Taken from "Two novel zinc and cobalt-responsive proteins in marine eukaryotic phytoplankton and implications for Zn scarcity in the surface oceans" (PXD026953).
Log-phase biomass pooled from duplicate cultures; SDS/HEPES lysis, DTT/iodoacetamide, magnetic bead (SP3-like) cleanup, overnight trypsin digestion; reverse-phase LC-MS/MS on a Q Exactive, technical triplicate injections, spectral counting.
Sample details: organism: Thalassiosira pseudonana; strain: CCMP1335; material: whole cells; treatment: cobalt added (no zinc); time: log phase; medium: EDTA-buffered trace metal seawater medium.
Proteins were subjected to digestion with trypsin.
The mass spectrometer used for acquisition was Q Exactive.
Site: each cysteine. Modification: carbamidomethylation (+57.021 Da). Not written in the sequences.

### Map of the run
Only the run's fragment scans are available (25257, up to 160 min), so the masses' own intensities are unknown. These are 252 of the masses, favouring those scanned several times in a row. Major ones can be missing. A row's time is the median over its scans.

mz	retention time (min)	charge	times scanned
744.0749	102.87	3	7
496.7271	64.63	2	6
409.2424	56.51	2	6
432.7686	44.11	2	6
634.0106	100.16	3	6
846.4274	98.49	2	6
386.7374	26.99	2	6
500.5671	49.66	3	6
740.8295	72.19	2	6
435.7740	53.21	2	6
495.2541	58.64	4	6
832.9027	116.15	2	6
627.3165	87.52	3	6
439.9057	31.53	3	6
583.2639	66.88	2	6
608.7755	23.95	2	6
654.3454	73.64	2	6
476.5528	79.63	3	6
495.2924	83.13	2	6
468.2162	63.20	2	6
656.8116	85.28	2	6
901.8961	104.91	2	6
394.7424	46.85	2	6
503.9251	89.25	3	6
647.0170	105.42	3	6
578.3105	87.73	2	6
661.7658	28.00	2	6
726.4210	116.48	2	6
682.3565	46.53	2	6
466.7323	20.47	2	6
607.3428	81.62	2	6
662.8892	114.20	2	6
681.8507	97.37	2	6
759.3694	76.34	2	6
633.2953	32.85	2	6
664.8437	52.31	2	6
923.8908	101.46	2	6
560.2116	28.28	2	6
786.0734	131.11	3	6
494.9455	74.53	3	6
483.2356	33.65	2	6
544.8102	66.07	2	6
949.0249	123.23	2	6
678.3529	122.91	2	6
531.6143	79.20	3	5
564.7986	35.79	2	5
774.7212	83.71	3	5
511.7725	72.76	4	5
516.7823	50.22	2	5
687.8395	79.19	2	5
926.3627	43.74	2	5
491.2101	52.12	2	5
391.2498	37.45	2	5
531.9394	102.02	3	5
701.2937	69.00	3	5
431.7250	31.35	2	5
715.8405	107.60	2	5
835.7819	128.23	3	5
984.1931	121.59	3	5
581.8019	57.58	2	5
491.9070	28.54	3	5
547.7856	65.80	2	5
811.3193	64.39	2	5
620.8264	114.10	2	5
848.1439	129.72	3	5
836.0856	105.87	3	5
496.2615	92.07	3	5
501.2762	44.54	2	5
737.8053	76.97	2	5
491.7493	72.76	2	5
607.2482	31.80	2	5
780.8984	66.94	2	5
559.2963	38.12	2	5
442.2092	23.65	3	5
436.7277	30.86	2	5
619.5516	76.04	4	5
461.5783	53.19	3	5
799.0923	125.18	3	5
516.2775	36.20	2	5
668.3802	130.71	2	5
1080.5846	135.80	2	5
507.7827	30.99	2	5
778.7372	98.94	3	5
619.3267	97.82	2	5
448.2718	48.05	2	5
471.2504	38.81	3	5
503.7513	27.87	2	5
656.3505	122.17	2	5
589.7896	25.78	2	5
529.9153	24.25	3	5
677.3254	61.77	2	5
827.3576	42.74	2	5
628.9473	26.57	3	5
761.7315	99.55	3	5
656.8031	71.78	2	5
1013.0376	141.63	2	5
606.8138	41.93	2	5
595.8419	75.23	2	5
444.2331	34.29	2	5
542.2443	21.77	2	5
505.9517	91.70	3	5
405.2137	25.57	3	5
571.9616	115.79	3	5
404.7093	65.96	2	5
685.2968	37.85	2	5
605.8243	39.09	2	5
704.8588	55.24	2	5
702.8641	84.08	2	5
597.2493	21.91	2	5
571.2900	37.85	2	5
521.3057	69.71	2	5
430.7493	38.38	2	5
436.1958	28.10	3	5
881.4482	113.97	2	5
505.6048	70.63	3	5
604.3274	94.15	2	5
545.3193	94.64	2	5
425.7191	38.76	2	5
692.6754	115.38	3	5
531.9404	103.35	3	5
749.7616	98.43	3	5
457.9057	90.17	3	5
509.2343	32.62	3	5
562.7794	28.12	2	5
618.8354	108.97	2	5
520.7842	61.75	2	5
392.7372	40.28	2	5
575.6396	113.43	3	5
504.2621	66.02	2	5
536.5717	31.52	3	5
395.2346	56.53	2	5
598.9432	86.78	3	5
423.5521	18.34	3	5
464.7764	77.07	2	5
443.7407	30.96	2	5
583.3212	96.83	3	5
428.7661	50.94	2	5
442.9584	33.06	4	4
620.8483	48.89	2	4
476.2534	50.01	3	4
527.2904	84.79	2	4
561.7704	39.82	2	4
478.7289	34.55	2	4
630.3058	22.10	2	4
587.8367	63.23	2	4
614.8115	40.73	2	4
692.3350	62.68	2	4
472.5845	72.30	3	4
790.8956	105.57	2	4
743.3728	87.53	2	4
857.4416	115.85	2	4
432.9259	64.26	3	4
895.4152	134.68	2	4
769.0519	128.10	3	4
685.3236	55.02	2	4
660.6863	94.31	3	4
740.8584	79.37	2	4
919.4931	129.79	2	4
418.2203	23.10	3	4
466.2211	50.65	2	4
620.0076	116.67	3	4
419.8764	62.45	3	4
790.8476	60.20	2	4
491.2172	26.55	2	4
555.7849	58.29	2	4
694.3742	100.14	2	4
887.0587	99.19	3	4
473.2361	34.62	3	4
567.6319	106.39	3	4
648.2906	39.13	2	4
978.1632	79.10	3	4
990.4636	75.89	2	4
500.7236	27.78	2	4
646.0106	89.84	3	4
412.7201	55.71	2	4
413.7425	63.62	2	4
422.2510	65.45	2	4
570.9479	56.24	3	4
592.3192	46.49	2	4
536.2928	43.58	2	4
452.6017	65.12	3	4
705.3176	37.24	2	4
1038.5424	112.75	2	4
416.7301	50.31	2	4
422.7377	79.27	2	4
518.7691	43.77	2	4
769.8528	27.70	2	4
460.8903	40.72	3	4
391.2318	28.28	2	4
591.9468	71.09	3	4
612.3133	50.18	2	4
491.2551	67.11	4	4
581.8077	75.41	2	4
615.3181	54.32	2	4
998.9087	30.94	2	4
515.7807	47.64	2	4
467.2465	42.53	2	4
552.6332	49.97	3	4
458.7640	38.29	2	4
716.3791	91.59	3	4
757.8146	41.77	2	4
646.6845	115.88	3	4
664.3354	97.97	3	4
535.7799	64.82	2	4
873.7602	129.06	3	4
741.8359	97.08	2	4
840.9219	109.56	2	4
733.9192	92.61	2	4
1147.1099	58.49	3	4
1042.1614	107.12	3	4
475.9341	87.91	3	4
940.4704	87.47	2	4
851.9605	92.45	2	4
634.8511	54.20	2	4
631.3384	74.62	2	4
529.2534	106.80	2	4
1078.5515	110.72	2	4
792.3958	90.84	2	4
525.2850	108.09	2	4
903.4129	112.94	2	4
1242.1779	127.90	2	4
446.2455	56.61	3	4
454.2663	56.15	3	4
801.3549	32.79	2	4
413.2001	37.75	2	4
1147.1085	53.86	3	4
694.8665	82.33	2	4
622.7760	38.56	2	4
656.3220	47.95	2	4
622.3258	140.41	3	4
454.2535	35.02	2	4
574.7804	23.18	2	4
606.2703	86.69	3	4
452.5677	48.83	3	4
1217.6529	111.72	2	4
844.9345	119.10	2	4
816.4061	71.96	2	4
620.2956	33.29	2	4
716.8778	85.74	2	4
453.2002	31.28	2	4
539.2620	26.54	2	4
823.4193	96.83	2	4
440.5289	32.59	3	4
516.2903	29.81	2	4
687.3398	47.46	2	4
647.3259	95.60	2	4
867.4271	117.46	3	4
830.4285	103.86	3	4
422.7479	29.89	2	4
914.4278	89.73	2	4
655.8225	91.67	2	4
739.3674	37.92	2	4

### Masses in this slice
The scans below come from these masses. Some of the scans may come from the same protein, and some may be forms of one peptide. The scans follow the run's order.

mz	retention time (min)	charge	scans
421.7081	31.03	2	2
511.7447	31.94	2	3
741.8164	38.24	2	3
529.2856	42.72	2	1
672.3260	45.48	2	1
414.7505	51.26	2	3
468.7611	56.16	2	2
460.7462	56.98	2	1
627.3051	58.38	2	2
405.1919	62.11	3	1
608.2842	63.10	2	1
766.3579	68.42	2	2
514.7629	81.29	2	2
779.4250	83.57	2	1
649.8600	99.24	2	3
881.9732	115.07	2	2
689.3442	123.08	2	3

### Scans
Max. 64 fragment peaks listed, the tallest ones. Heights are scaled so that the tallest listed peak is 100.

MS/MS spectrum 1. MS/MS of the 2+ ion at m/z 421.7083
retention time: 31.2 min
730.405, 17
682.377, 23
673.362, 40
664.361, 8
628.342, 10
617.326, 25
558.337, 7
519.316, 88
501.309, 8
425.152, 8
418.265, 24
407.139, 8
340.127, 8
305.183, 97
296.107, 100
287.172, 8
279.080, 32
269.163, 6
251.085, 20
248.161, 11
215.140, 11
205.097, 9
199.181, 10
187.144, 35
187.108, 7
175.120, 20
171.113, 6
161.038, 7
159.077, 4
Peptide call: CTYLASK (likely); CYTLASK (unlikely)
The peaks leave doubt about the order of one residue pair.
Peak assignments (best match): [(287.172, "y3-H2O"), (305.183, "y3"), (407.139, "b3-H2O"), (418.265, "y4"), (425.152, "b3"), (664.361, "y6-H2O"), (682.377, "y6")]

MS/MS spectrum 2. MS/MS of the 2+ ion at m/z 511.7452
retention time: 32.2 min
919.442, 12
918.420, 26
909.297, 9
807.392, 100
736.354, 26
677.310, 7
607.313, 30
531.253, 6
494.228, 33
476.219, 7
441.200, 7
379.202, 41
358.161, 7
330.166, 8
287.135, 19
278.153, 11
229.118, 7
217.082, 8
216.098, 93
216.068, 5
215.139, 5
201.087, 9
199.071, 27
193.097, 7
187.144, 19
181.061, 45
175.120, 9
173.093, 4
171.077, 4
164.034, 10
Peptide call: SQAEIDTMK (confident)
Peak assignments: [(173.093, "internal AE-CO"), (199.071, "b2-NH3"), (201.087, "internal AE"), (216.098, "b2"), (217.082, "internal DT"), (229.118, "internal ID"), (278.153, "y2"), (287.135, "b3"), (330.166, "internal IDT"), (358.161, "internal EID"), (379.202, "y3"), (476.219, "y4-H2O"), (494.228, "y4"), (607.313, "y5"), (736.354, "y6"), (807.392, "y7"), (918.420, "y8-NH3")]

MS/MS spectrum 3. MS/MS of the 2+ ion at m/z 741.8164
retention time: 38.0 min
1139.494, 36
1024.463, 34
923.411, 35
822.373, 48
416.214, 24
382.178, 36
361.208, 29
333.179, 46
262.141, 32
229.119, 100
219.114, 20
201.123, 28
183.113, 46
Peptide call: LDDDTTNDLM[Oxidation]GEK (confident)
Peak assignments: [(201.123, "a2"), (229.119, "b2"), (333.179, "y3"), (416.214, "y4-CH4SO"), (822.373, "y7"), (923.411, "y8"), (1024.463, "y9"), (1139.494, "y10")]

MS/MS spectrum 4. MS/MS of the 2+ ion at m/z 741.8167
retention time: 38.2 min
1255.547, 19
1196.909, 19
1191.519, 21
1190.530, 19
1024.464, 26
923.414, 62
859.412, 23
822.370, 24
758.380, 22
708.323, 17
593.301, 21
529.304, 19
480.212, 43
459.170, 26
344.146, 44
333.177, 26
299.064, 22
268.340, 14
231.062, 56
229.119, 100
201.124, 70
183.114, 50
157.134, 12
The same precursor as scan 3 and at about the same time. Shared peaks include scan 3's b2, y3, y7, y8 and y9.
Peptide call: LDDDTTNDLM[Oxidation]GEK (confident)
Peak assignments: [(201.124, "a2"), (229.119, "b2"), (231.062, "internal DD"), (333.177, "y3"), (344.146, "b3"), (459.170, "b4"), (480.212, "y4"), (593.301, "y5"), (708.323, "y6"), (822.370, "y7"), (859.412, "y8-CH4SO"), (923.414, "y8"), (1024.464, "y9")]

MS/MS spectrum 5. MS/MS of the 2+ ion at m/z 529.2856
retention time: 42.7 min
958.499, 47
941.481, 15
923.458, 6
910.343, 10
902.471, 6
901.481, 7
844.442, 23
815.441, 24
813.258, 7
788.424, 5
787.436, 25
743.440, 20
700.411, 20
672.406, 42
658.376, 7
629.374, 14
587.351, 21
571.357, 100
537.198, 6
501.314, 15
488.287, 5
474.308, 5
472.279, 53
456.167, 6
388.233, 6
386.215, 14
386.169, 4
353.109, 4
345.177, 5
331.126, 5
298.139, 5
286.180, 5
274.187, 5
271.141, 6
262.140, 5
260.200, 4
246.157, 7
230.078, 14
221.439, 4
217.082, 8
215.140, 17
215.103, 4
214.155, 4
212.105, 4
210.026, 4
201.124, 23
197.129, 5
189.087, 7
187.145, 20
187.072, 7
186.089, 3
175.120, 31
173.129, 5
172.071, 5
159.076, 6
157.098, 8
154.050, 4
Peptide call: VGNDTPSLVR (confident)
Peak assignments: [(157.098, "b2"), (172.071, "internal GN"), (173.129, "internal SL-CO"), (175.120, "y1"), (189.087, "internal DT-CO"), (201.124, "internal SL"), (217.082, "internal DT"), (230.078, "internal ND"), (271.141, "b3"), (274.187, "y2"), (286.180, "y5^2+"), (331.126, "internal NDT"), (386.169, "b4"), (474.308, "y4"), (571.357, "y5"), (672.406, "y6"), (787.436, "y7"), (901.481, "y8"), (941.481, "y9-NH3"), (958.499, "y9")]

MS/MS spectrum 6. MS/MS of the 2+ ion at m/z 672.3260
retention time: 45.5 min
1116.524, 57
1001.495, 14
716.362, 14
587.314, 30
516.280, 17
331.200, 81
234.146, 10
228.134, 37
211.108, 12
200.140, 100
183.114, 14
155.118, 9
Peptide call: NLDGDLEAGQPSK (confident)
Peak assignments: [(200.140, "a2"), (211.108, "b2-NH3"), (228.134, "b2"), (234.146, "y2"), (331.200, "y3"), (516.280, "y5"), (587.314, "y6"), (716.362, "y7"), (1001.495, "y10"), (1116.524, "y11")]

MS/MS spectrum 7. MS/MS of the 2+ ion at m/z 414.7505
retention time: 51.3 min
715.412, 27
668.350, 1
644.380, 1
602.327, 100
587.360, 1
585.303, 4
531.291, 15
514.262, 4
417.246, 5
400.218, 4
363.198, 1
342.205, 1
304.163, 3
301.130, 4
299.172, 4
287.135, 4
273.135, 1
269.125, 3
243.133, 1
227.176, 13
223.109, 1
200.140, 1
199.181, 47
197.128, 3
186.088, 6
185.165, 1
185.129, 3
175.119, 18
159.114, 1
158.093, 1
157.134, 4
Peptide call: LLANLER (confident)
Peak assignments: [(157.134, "internal LA-CO"), (158.093, "y1-NH3"), (175.119, "y1"), (185.129, "internal LA"), (186.088, "internal AN"), (199.181, "a2"), (227.176, "b2"), (243.133, "internal LE"), (287.135, "y2-NH3"), (299.172, "internal LAN"), (304.163, "y2"), (400.218, "y3-NH3"), (417.246, "y3"), (514.262, "y4-NH3"), (531.291, "y4"), (585.303, "y5-NH3"), (602.327, "y5"), (715.412, "y6")]

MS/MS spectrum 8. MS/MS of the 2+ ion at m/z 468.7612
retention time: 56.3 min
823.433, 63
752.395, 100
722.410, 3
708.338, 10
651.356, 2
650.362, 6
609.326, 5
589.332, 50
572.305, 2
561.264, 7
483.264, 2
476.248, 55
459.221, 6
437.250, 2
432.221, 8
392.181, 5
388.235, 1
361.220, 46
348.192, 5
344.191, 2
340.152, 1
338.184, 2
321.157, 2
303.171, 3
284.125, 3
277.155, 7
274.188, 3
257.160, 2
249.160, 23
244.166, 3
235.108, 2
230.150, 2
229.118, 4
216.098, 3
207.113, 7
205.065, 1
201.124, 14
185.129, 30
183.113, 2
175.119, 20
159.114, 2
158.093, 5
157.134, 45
Peptide call: IAYIDSVR (confident)
Peak assignments: [(157.134, "a2"), (158.093, "y1-NH3"), (175.119, "y1"), (185.129, "b2"), (201.124, "internal ID-CO"), (207.113, "internal AY-CO"), (229.118, "internal ID"), (235.108, "internal AY"), (249.160, "internal YI-CO"), (257.160, "y2-NH3"), (274.188, "y2"), (277.155, "internal YI"), (344.191, "y3-NH3"), (348.192, "b3"), (361.220, "y3"), (392.181, "internal YID"), (459.221, "y4-NH3"), (476.248, "y4"), (572.305, "y5-NH3"), (589.332, "y5"), (752.395, "y6"), (823.433, "y7")]

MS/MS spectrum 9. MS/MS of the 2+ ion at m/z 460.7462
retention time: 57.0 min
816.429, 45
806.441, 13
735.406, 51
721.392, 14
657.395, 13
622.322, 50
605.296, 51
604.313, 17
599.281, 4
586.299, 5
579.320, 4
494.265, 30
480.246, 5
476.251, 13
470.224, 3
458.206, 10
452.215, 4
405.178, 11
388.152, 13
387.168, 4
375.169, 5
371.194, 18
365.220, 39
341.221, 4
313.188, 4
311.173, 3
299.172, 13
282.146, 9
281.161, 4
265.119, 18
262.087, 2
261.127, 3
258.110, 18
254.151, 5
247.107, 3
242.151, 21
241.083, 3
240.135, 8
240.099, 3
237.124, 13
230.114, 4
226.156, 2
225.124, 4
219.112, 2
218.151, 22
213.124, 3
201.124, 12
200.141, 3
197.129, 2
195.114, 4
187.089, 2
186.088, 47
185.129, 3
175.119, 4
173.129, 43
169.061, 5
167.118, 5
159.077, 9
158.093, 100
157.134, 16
Peptide call: NALQEFAK (confident)
Peak assignments: [(157.134, "internal AL-CO"), (158.093, "a2"), (169.061, "b2-NH3"), (185.129, "internal AL"), (186.088, "b2"), (187.089, "b2 isotope"), (200.141, "y2-H2O"), (201.124, "y2-NH3"), (218.151, "y2"), (219.112, "internal FA"), (230.114, "internal QE-CO"), (240.099, "internal QE-H2O"), (242.151, "internal LQ"), (258.110, "internal QE"), (281.161, "b3-H2O"), (282.146, "b3-NH3"), (299.172, "b3"), (313.188, "internal ALQ"), (365.220, "y3"), (371.194, "internal LQE"), (387.168, "internal QEF-H2O"), (405.178, "internal QEF"), (476.251, "y4-H2O"), (494.265, "y4"), (604.313, "y5-H2O"), (605.296, "y5-NH3"), (622.322, "y5"), (735.406, "y6"), (806.441, "y7")]

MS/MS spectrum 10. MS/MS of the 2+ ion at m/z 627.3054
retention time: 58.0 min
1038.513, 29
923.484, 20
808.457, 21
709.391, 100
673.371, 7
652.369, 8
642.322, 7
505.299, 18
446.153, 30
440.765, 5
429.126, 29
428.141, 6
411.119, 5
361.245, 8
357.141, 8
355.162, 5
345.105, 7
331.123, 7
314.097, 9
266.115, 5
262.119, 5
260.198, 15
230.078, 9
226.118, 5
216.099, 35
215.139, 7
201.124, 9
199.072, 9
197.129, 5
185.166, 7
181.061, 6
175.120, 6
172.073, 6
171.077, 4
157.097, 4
Peptide call: TNDDVGFGSTLK (confident)
Peak assignments: [(157.097, "internal VG"), (197.129, "internal TL-H2O"), (199.072, "b2-NH3"), (215.139, "internal TL"), (216.099, "b2"), (230.078, "internal ND"), (260.198, "y2"), (262.119, "internal GFG"), (314.097, "b3-NH3"), (331.123, "b3"), (345.105, "internal NDD"), (361.245, "y3"), (428.141, "b4-H2O"), (429.126, "b4-NH3"), (446.153, "b4"), (505.299, "y5"), (652.369, "y6"), (709.391, "y7"), (808.457, "y8"), (923.484, "y9"), (1038.513, "y10")]

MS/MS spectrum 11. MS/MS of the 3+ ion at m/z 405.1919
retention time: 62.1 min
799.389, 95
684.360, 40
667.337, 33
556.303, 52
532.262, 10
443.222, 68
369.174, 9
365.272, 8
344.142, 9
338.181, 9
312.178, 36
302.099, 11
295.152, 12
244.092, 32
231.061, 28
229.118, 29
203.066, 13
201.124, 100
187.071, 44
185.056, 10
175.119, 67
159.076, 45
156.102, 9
Peptide call: ADDIDQLMHR (confident)
Peak assignments: [(159.076, "a2"), (175.119, "y1"), (187.071, "b2"), (201.124, "internal DI-CO"), (203.066, "internal DD-CO"), (229.118, "internal DI"), (231.061, "internal DD"), (244.092, "internal DQ"), (295.152, "y2-NH3"), (302.099, "b3"), (312.178, "y2"), (443.222, "y3"), (556.303, "y4"), (667.337, "y5-NH3"), (684.360, "y5"), (799.389, "y6")]

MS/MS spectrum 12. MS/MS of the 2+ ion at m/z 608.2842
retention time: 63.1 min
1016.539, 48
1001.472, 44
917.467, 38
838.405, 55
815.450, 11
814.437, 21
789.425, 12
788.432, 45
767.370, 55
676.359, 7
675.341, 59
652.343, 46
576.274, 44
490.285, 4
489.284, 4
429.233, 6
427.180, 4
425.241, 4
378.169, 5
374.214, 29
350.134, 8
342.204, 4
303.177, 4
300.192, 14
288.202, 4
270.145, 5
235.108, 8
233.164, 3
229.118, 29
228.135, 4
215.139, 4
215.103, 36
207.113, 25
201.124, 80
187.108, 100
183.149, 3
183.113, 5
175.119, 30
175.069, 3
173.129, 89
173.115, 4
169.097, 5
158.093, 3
Peptide call: DVYADYSNLR (confident)
Peak assignments: [(158.093, "y1-NH3"), (175.119, "y1"), (187.108, "a2"), (215.103, "b2"), (288.202, "y2"), (350.134, "internal YAD"), (378.169, "b3"), (489.284, "y4"), (652.343, "y5"), (767.370, "y6"), (838.405, "y7"), (1001.472, "y8")]

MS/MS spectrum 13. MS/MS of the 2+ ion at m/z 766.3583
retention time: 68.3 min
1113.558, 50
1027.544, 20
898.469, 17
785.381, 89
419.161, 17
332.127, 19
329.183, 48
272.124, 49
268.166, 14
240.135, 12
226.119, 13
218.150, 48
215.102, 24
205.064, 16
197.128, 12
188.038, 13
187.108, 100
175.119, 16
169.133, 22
Peptide call: DVGM[Oxidation]SQIYQFEAK (confident)
Peak assignments: [(187.108, "a2"), (205.064, "internal GM[Oxidation]"), (215.102, "b2"), (218.150, "y2"), (272.124, "b3"), (329.183, "y3-H2O"), (419.161, "b4"), (785.381, "y6"), (898.469, "y7"), (1113.558, "y9")]

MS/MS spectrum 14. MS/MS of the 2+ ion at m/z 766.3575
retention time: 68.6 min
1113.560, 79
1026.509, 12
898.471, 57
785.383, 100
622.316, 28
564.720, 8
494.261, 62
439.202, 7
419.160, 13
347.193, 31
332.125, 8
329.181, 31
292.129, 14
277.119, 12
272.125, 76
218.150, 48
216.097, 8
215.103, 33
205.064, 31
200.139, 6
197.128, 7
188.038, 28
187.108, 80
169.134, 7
The same precursor as scan 13 and at about the same time. The peaks in common include scan 13's b2, b3, b4, y2, y6, y7 and y9.
Peptide call: DVGM[Oxidation]SQIYQFEAK (confident)
Peak assignments: [(187.108, "a2"), (200.139, "y2-H2O"), (205.064, "internal GM[Oxidation]"), (215.103, "b2"), (216.097, "internal SQ"), (218.150, "y2"), (272.125, "b3"), (277.119, "internal FE"), (292.129, "internal YQ"), (329.181, "y3-H2O"), (347.193, "y3"), (419.160, "b4"), (494.261, "y4"), (622.316, "y5"), (785.383, "y6"), (898.471, "y7"), (1113.560, "y9")]

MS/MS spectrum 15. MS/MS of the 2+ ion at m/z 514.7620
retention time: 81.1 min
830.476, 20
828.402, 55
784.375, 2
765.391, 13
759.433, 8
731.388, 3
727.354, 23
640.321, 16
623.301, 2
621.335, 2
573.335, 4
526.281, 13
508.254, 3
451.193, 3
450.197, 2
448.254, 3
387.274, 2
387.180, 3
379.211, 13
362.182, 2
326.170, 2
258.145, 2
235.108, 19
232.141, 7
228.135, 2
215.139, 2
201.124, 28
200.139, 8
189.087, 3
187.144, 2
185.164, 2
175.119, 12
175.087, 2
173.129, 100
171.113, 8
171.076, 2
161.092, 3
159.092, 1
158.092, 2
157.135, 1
Peptide call: SLTSNFFGR (confident)
Peak assignments: [(158.092, "y1-NH3"), (161.092, "internal TS-CO"), (171.076, "internal TS-H2O"), (173.129, "a2"), (175.119, "y1"), (187.144, "internal LT-CO"), (189.087, "internal TS"), (201.124, "b2"), (215.139, "internal LT"), (232.141, "y2"), (362.182, "y3-NH3"), (379.211, "y3"), (450.197, "internal TSNF"), (526.281, "y4"), (623.301, "y5-NH3"), (640.321, "y5"), (727.354, "y6"), (828.402, "y7")]

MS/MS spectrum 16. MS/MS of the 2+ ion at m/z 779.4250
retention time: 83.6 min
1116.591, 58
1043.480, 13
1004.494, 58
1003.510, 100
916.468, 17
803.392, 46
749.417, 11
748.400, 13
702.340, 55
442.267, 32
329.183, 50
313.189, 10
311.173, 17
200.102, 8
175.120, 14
Peptide call: LSQLLSLTPAETER (confident)
Peak assignments: [(175.120, "y1"), (311.173, "b3-H2O"), (329.183, "b3"), (442.267, "b4"), (702.340, "y6"), (803.392, "y7"), (916.468, "y8"), (1003.510, "y9"), (1116.591, "y10")]

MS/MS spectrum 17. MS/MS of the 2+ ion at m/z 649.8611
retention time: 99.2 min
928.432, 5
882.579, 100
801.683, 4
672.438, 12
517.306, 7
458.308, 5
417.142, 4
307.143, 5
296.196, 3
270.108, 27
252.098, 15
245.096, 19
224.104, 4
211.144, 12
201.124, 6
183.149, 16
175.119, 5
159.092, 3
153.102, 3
Peptide call: DGPM[Oxidation]PITILGLR (probable)
Peak assignments: [(175.119, "y1"), (183.149, "internal PI-CO"), (211.144, "internal PI"), (245.096, "internal PM[Oxidation]"), (252.098, "b3-H2O"), (270.108, "b3"), (417.142, "b4"), (458.308, "y4"), (672.438, "y6"), (882.579, "y8")]

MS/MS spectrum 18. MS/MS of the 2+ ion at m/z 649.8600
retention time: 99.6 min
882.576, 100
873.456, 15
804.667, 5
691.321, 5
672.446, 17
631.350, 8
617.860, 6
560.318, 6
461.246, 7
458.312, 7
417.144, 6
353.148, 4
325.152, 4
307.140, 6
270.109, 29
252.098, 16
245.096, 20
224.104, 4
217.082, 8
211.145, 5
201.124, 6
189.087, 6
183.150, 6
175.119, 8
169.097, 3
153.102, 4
The same precursor as scan 17 and at about the same time. The peaks in common include scan 17's b3, b4, y1, y4, y6 and y8.
Peptide call: DGPM[Oxidation]PITILGLR (probable)
Peak assignments: [(175.119, "y1"), (183.150, "internal PI-CO"), (211.145, "internal PI"), (245.096, "internal PM[Oxidation]"), (252.098, "b3-H2O"), (270.109, "b3"), (353.148, "b4-CH4SO"), (417.144, "b4"), (458.312, "y4"), (617.860, "p-CH4SO^2+"), (672.446, "y6"), (882.576, "y8")]

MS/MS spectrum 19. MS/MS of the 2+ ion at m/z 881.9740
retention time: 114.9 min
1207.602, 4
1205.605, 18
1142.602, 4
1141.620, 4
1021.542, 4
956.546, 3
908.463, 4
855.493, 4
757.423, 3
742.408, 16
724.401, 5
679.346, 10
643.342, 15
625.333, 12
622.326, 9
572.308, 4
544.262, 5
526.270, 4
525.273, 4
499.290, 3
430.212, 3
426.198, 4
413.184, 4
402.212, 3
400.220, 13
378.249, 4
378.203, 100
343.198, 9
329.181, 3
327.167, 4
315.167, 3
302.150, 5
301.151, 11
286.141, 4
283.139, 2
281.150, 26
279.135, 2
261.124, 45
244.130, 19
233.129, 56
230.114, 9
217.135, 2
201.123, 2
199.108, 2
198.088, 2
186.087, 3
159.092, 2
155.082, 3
Peptide call: SGVVTQAVLTQGPFPYV (confident)
Peak assignments: [(155.082, "internal GP"), (186.087, "internal QG"), (201.123, "internal VT"), (230.114, "internal TQ"), (233.129, "internal PY-CO"), (244.130, "b3"), (261.124, "internal PY"), (281.150, "y2"), (283.139, "internal QGP"), (301.151, "internal TQA"), (302.150, "internal GPF"), (329.181, "internal VTQ"), (343.198, "b4"), (378.203, "y3"), (400.220, "internal VTQA"), (430.212, "internal QGPF"), (525.273, "y4"), (572.308, "b6"), (622.326, "y5"), (625.333, "b7-H2O"), (643.342, "b7"), (679.346, "y6"), (724.401, "b8-H2O"), (742.408, "b8"), (855.493, "b9"), (908.463, "y8"), (956.546, "b10"), (1021.542, "y9"), (1141.620, "b12")]

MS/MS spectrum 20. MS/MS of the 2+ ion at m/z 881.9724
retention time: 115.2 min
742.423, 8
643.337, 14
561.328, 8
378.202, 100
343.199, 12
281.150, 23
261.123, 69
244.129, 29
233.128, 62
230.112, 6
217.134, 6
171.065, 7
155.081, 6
The same precursor as scan 19 and at about the same time. Recurring here: that scan's b3, b4, b7, y2 and y3.
Peptide call: SGVVTQAVLTQGPFPYV (probable)
Peak assignments: [(155.081, "internal GP"), (230.112, "internal TQ"), (233.128, "internal PY-CO"), (244.129, "b3"), (261.123, "internal PY"), (281.150, "y2"), (343.199, "b4"), (378.202, "y3"), (643.337, "b7")]

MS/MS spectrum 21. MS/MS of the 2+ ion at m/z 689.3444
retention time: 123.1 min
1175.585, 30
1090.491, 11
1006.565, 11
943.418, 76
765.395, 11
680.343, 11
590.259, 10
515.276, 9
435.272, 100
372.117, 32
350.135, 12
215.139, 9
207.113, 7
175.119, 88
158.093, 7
Peptide call: FSDFVPIDFLR + a sodium ion in place of a proton (+21.982 Da) (site open) (possible)
Peak assignments: [(158.093, "y1-NH3"), (175.119, "y1"), (207.113, "a2"), (372.117, "b3"), (435.272, "y3"), (680.343, "p-H2O^2+"), (943.418, "b8"), (1006.565, "y8"), (1090.491, "b9")]

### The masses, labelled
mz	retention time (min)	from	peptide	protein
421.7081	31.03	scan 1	CTYLASK (uncertain)	Probable bifunctional purine synthesis protein (B8C300), if the peptide is right
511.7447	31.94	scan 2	SQAEIDTMK	Lhcr4
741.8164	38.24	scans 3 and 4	LDDDTTNDLM[Oxidation]GEK	Glycosyl transferase 48 domain-containing protein (B8CDT6)
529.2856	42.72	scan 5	VGNDTPSLVR	RPN5
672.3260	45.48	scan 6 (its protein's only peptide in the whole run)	NLDGDLEAGQPSK	EF-hand domain-containing protein (B8BWR9) (rests on one peptide)
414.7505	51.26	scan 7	LLANLER	Glycosyl transferase 48 domain-containing protein (B8CDT6)
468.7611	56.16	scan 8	IAYIDSVR	Glycosyl transferase 48 domain-containing protein (B8CDT6)
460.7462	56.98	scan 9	NALQEFAK	Glycosyl transferase 48 domain-containing protein (B8CDT6)
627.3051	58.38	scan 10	TNDDVGFGSTLK	NTT3
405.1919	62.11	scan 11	ADDIDQLMHR	Glycosyl transferase 48 domain-containing protein (B8CDT6)
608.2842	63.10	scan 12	DVYADYSNLR	DUF1517 domain-containing protein (B8LCS8)
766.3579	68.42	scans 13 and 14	DVGM[Oxidation]SQIYQFEAK	Glycosyl transferase 48 domain-containing protein (B8CDT6)
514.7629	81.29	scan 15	SLTSNFFGR	Uncharacterized protein (B8CFX8)
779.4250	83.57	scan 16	LSQLLSLTPAETER	RPN5
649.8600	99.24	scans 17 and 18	DGPM[Oxidation]PITILGLR	Glycosyl transferase 48 domain-containing protein (B8CDT6)
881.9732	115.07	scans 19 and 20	SGVVTQAVLTQGPFPYV	Lhcr4
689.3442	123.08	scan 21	FSDFVPIDFLR with a sodium ion in place of a proton (+21.982 Da); the site is not settled (only a guess)	Lhcr4, if the peptide is right

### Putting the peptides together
- Scans 2, 19 and 20: 2 peptides of Fucoxanthin chl a/c light-harvesting protein (Lhcr4, B8C0K3, Thalassiosira pseudonana). These scans cover residues 164-172 and 187-203 of its 203 residues. Scan 21 may belong here too.
- Scans 3, 4, 7, 8, 9, 11, 13, 14, 17 and 18: 7 peptides of Glycosyl transferase 48 domain-containing protein (THAPSDRAFT_12695, B8CDT6, Thalassiosira pseudonana). These scans cover residues 125-144, 165-174, 180-187, 262-269, 271-282 and 378-390 of its 698 residues.
- Scans 5 and 16: 2 peptides of 26S proteasome regulatory subunit rpn5 (RPN5, B5YLI9, Thalassiosira pseudonana). These scans cover residues 20-29 and 356-369 of its 433 residues.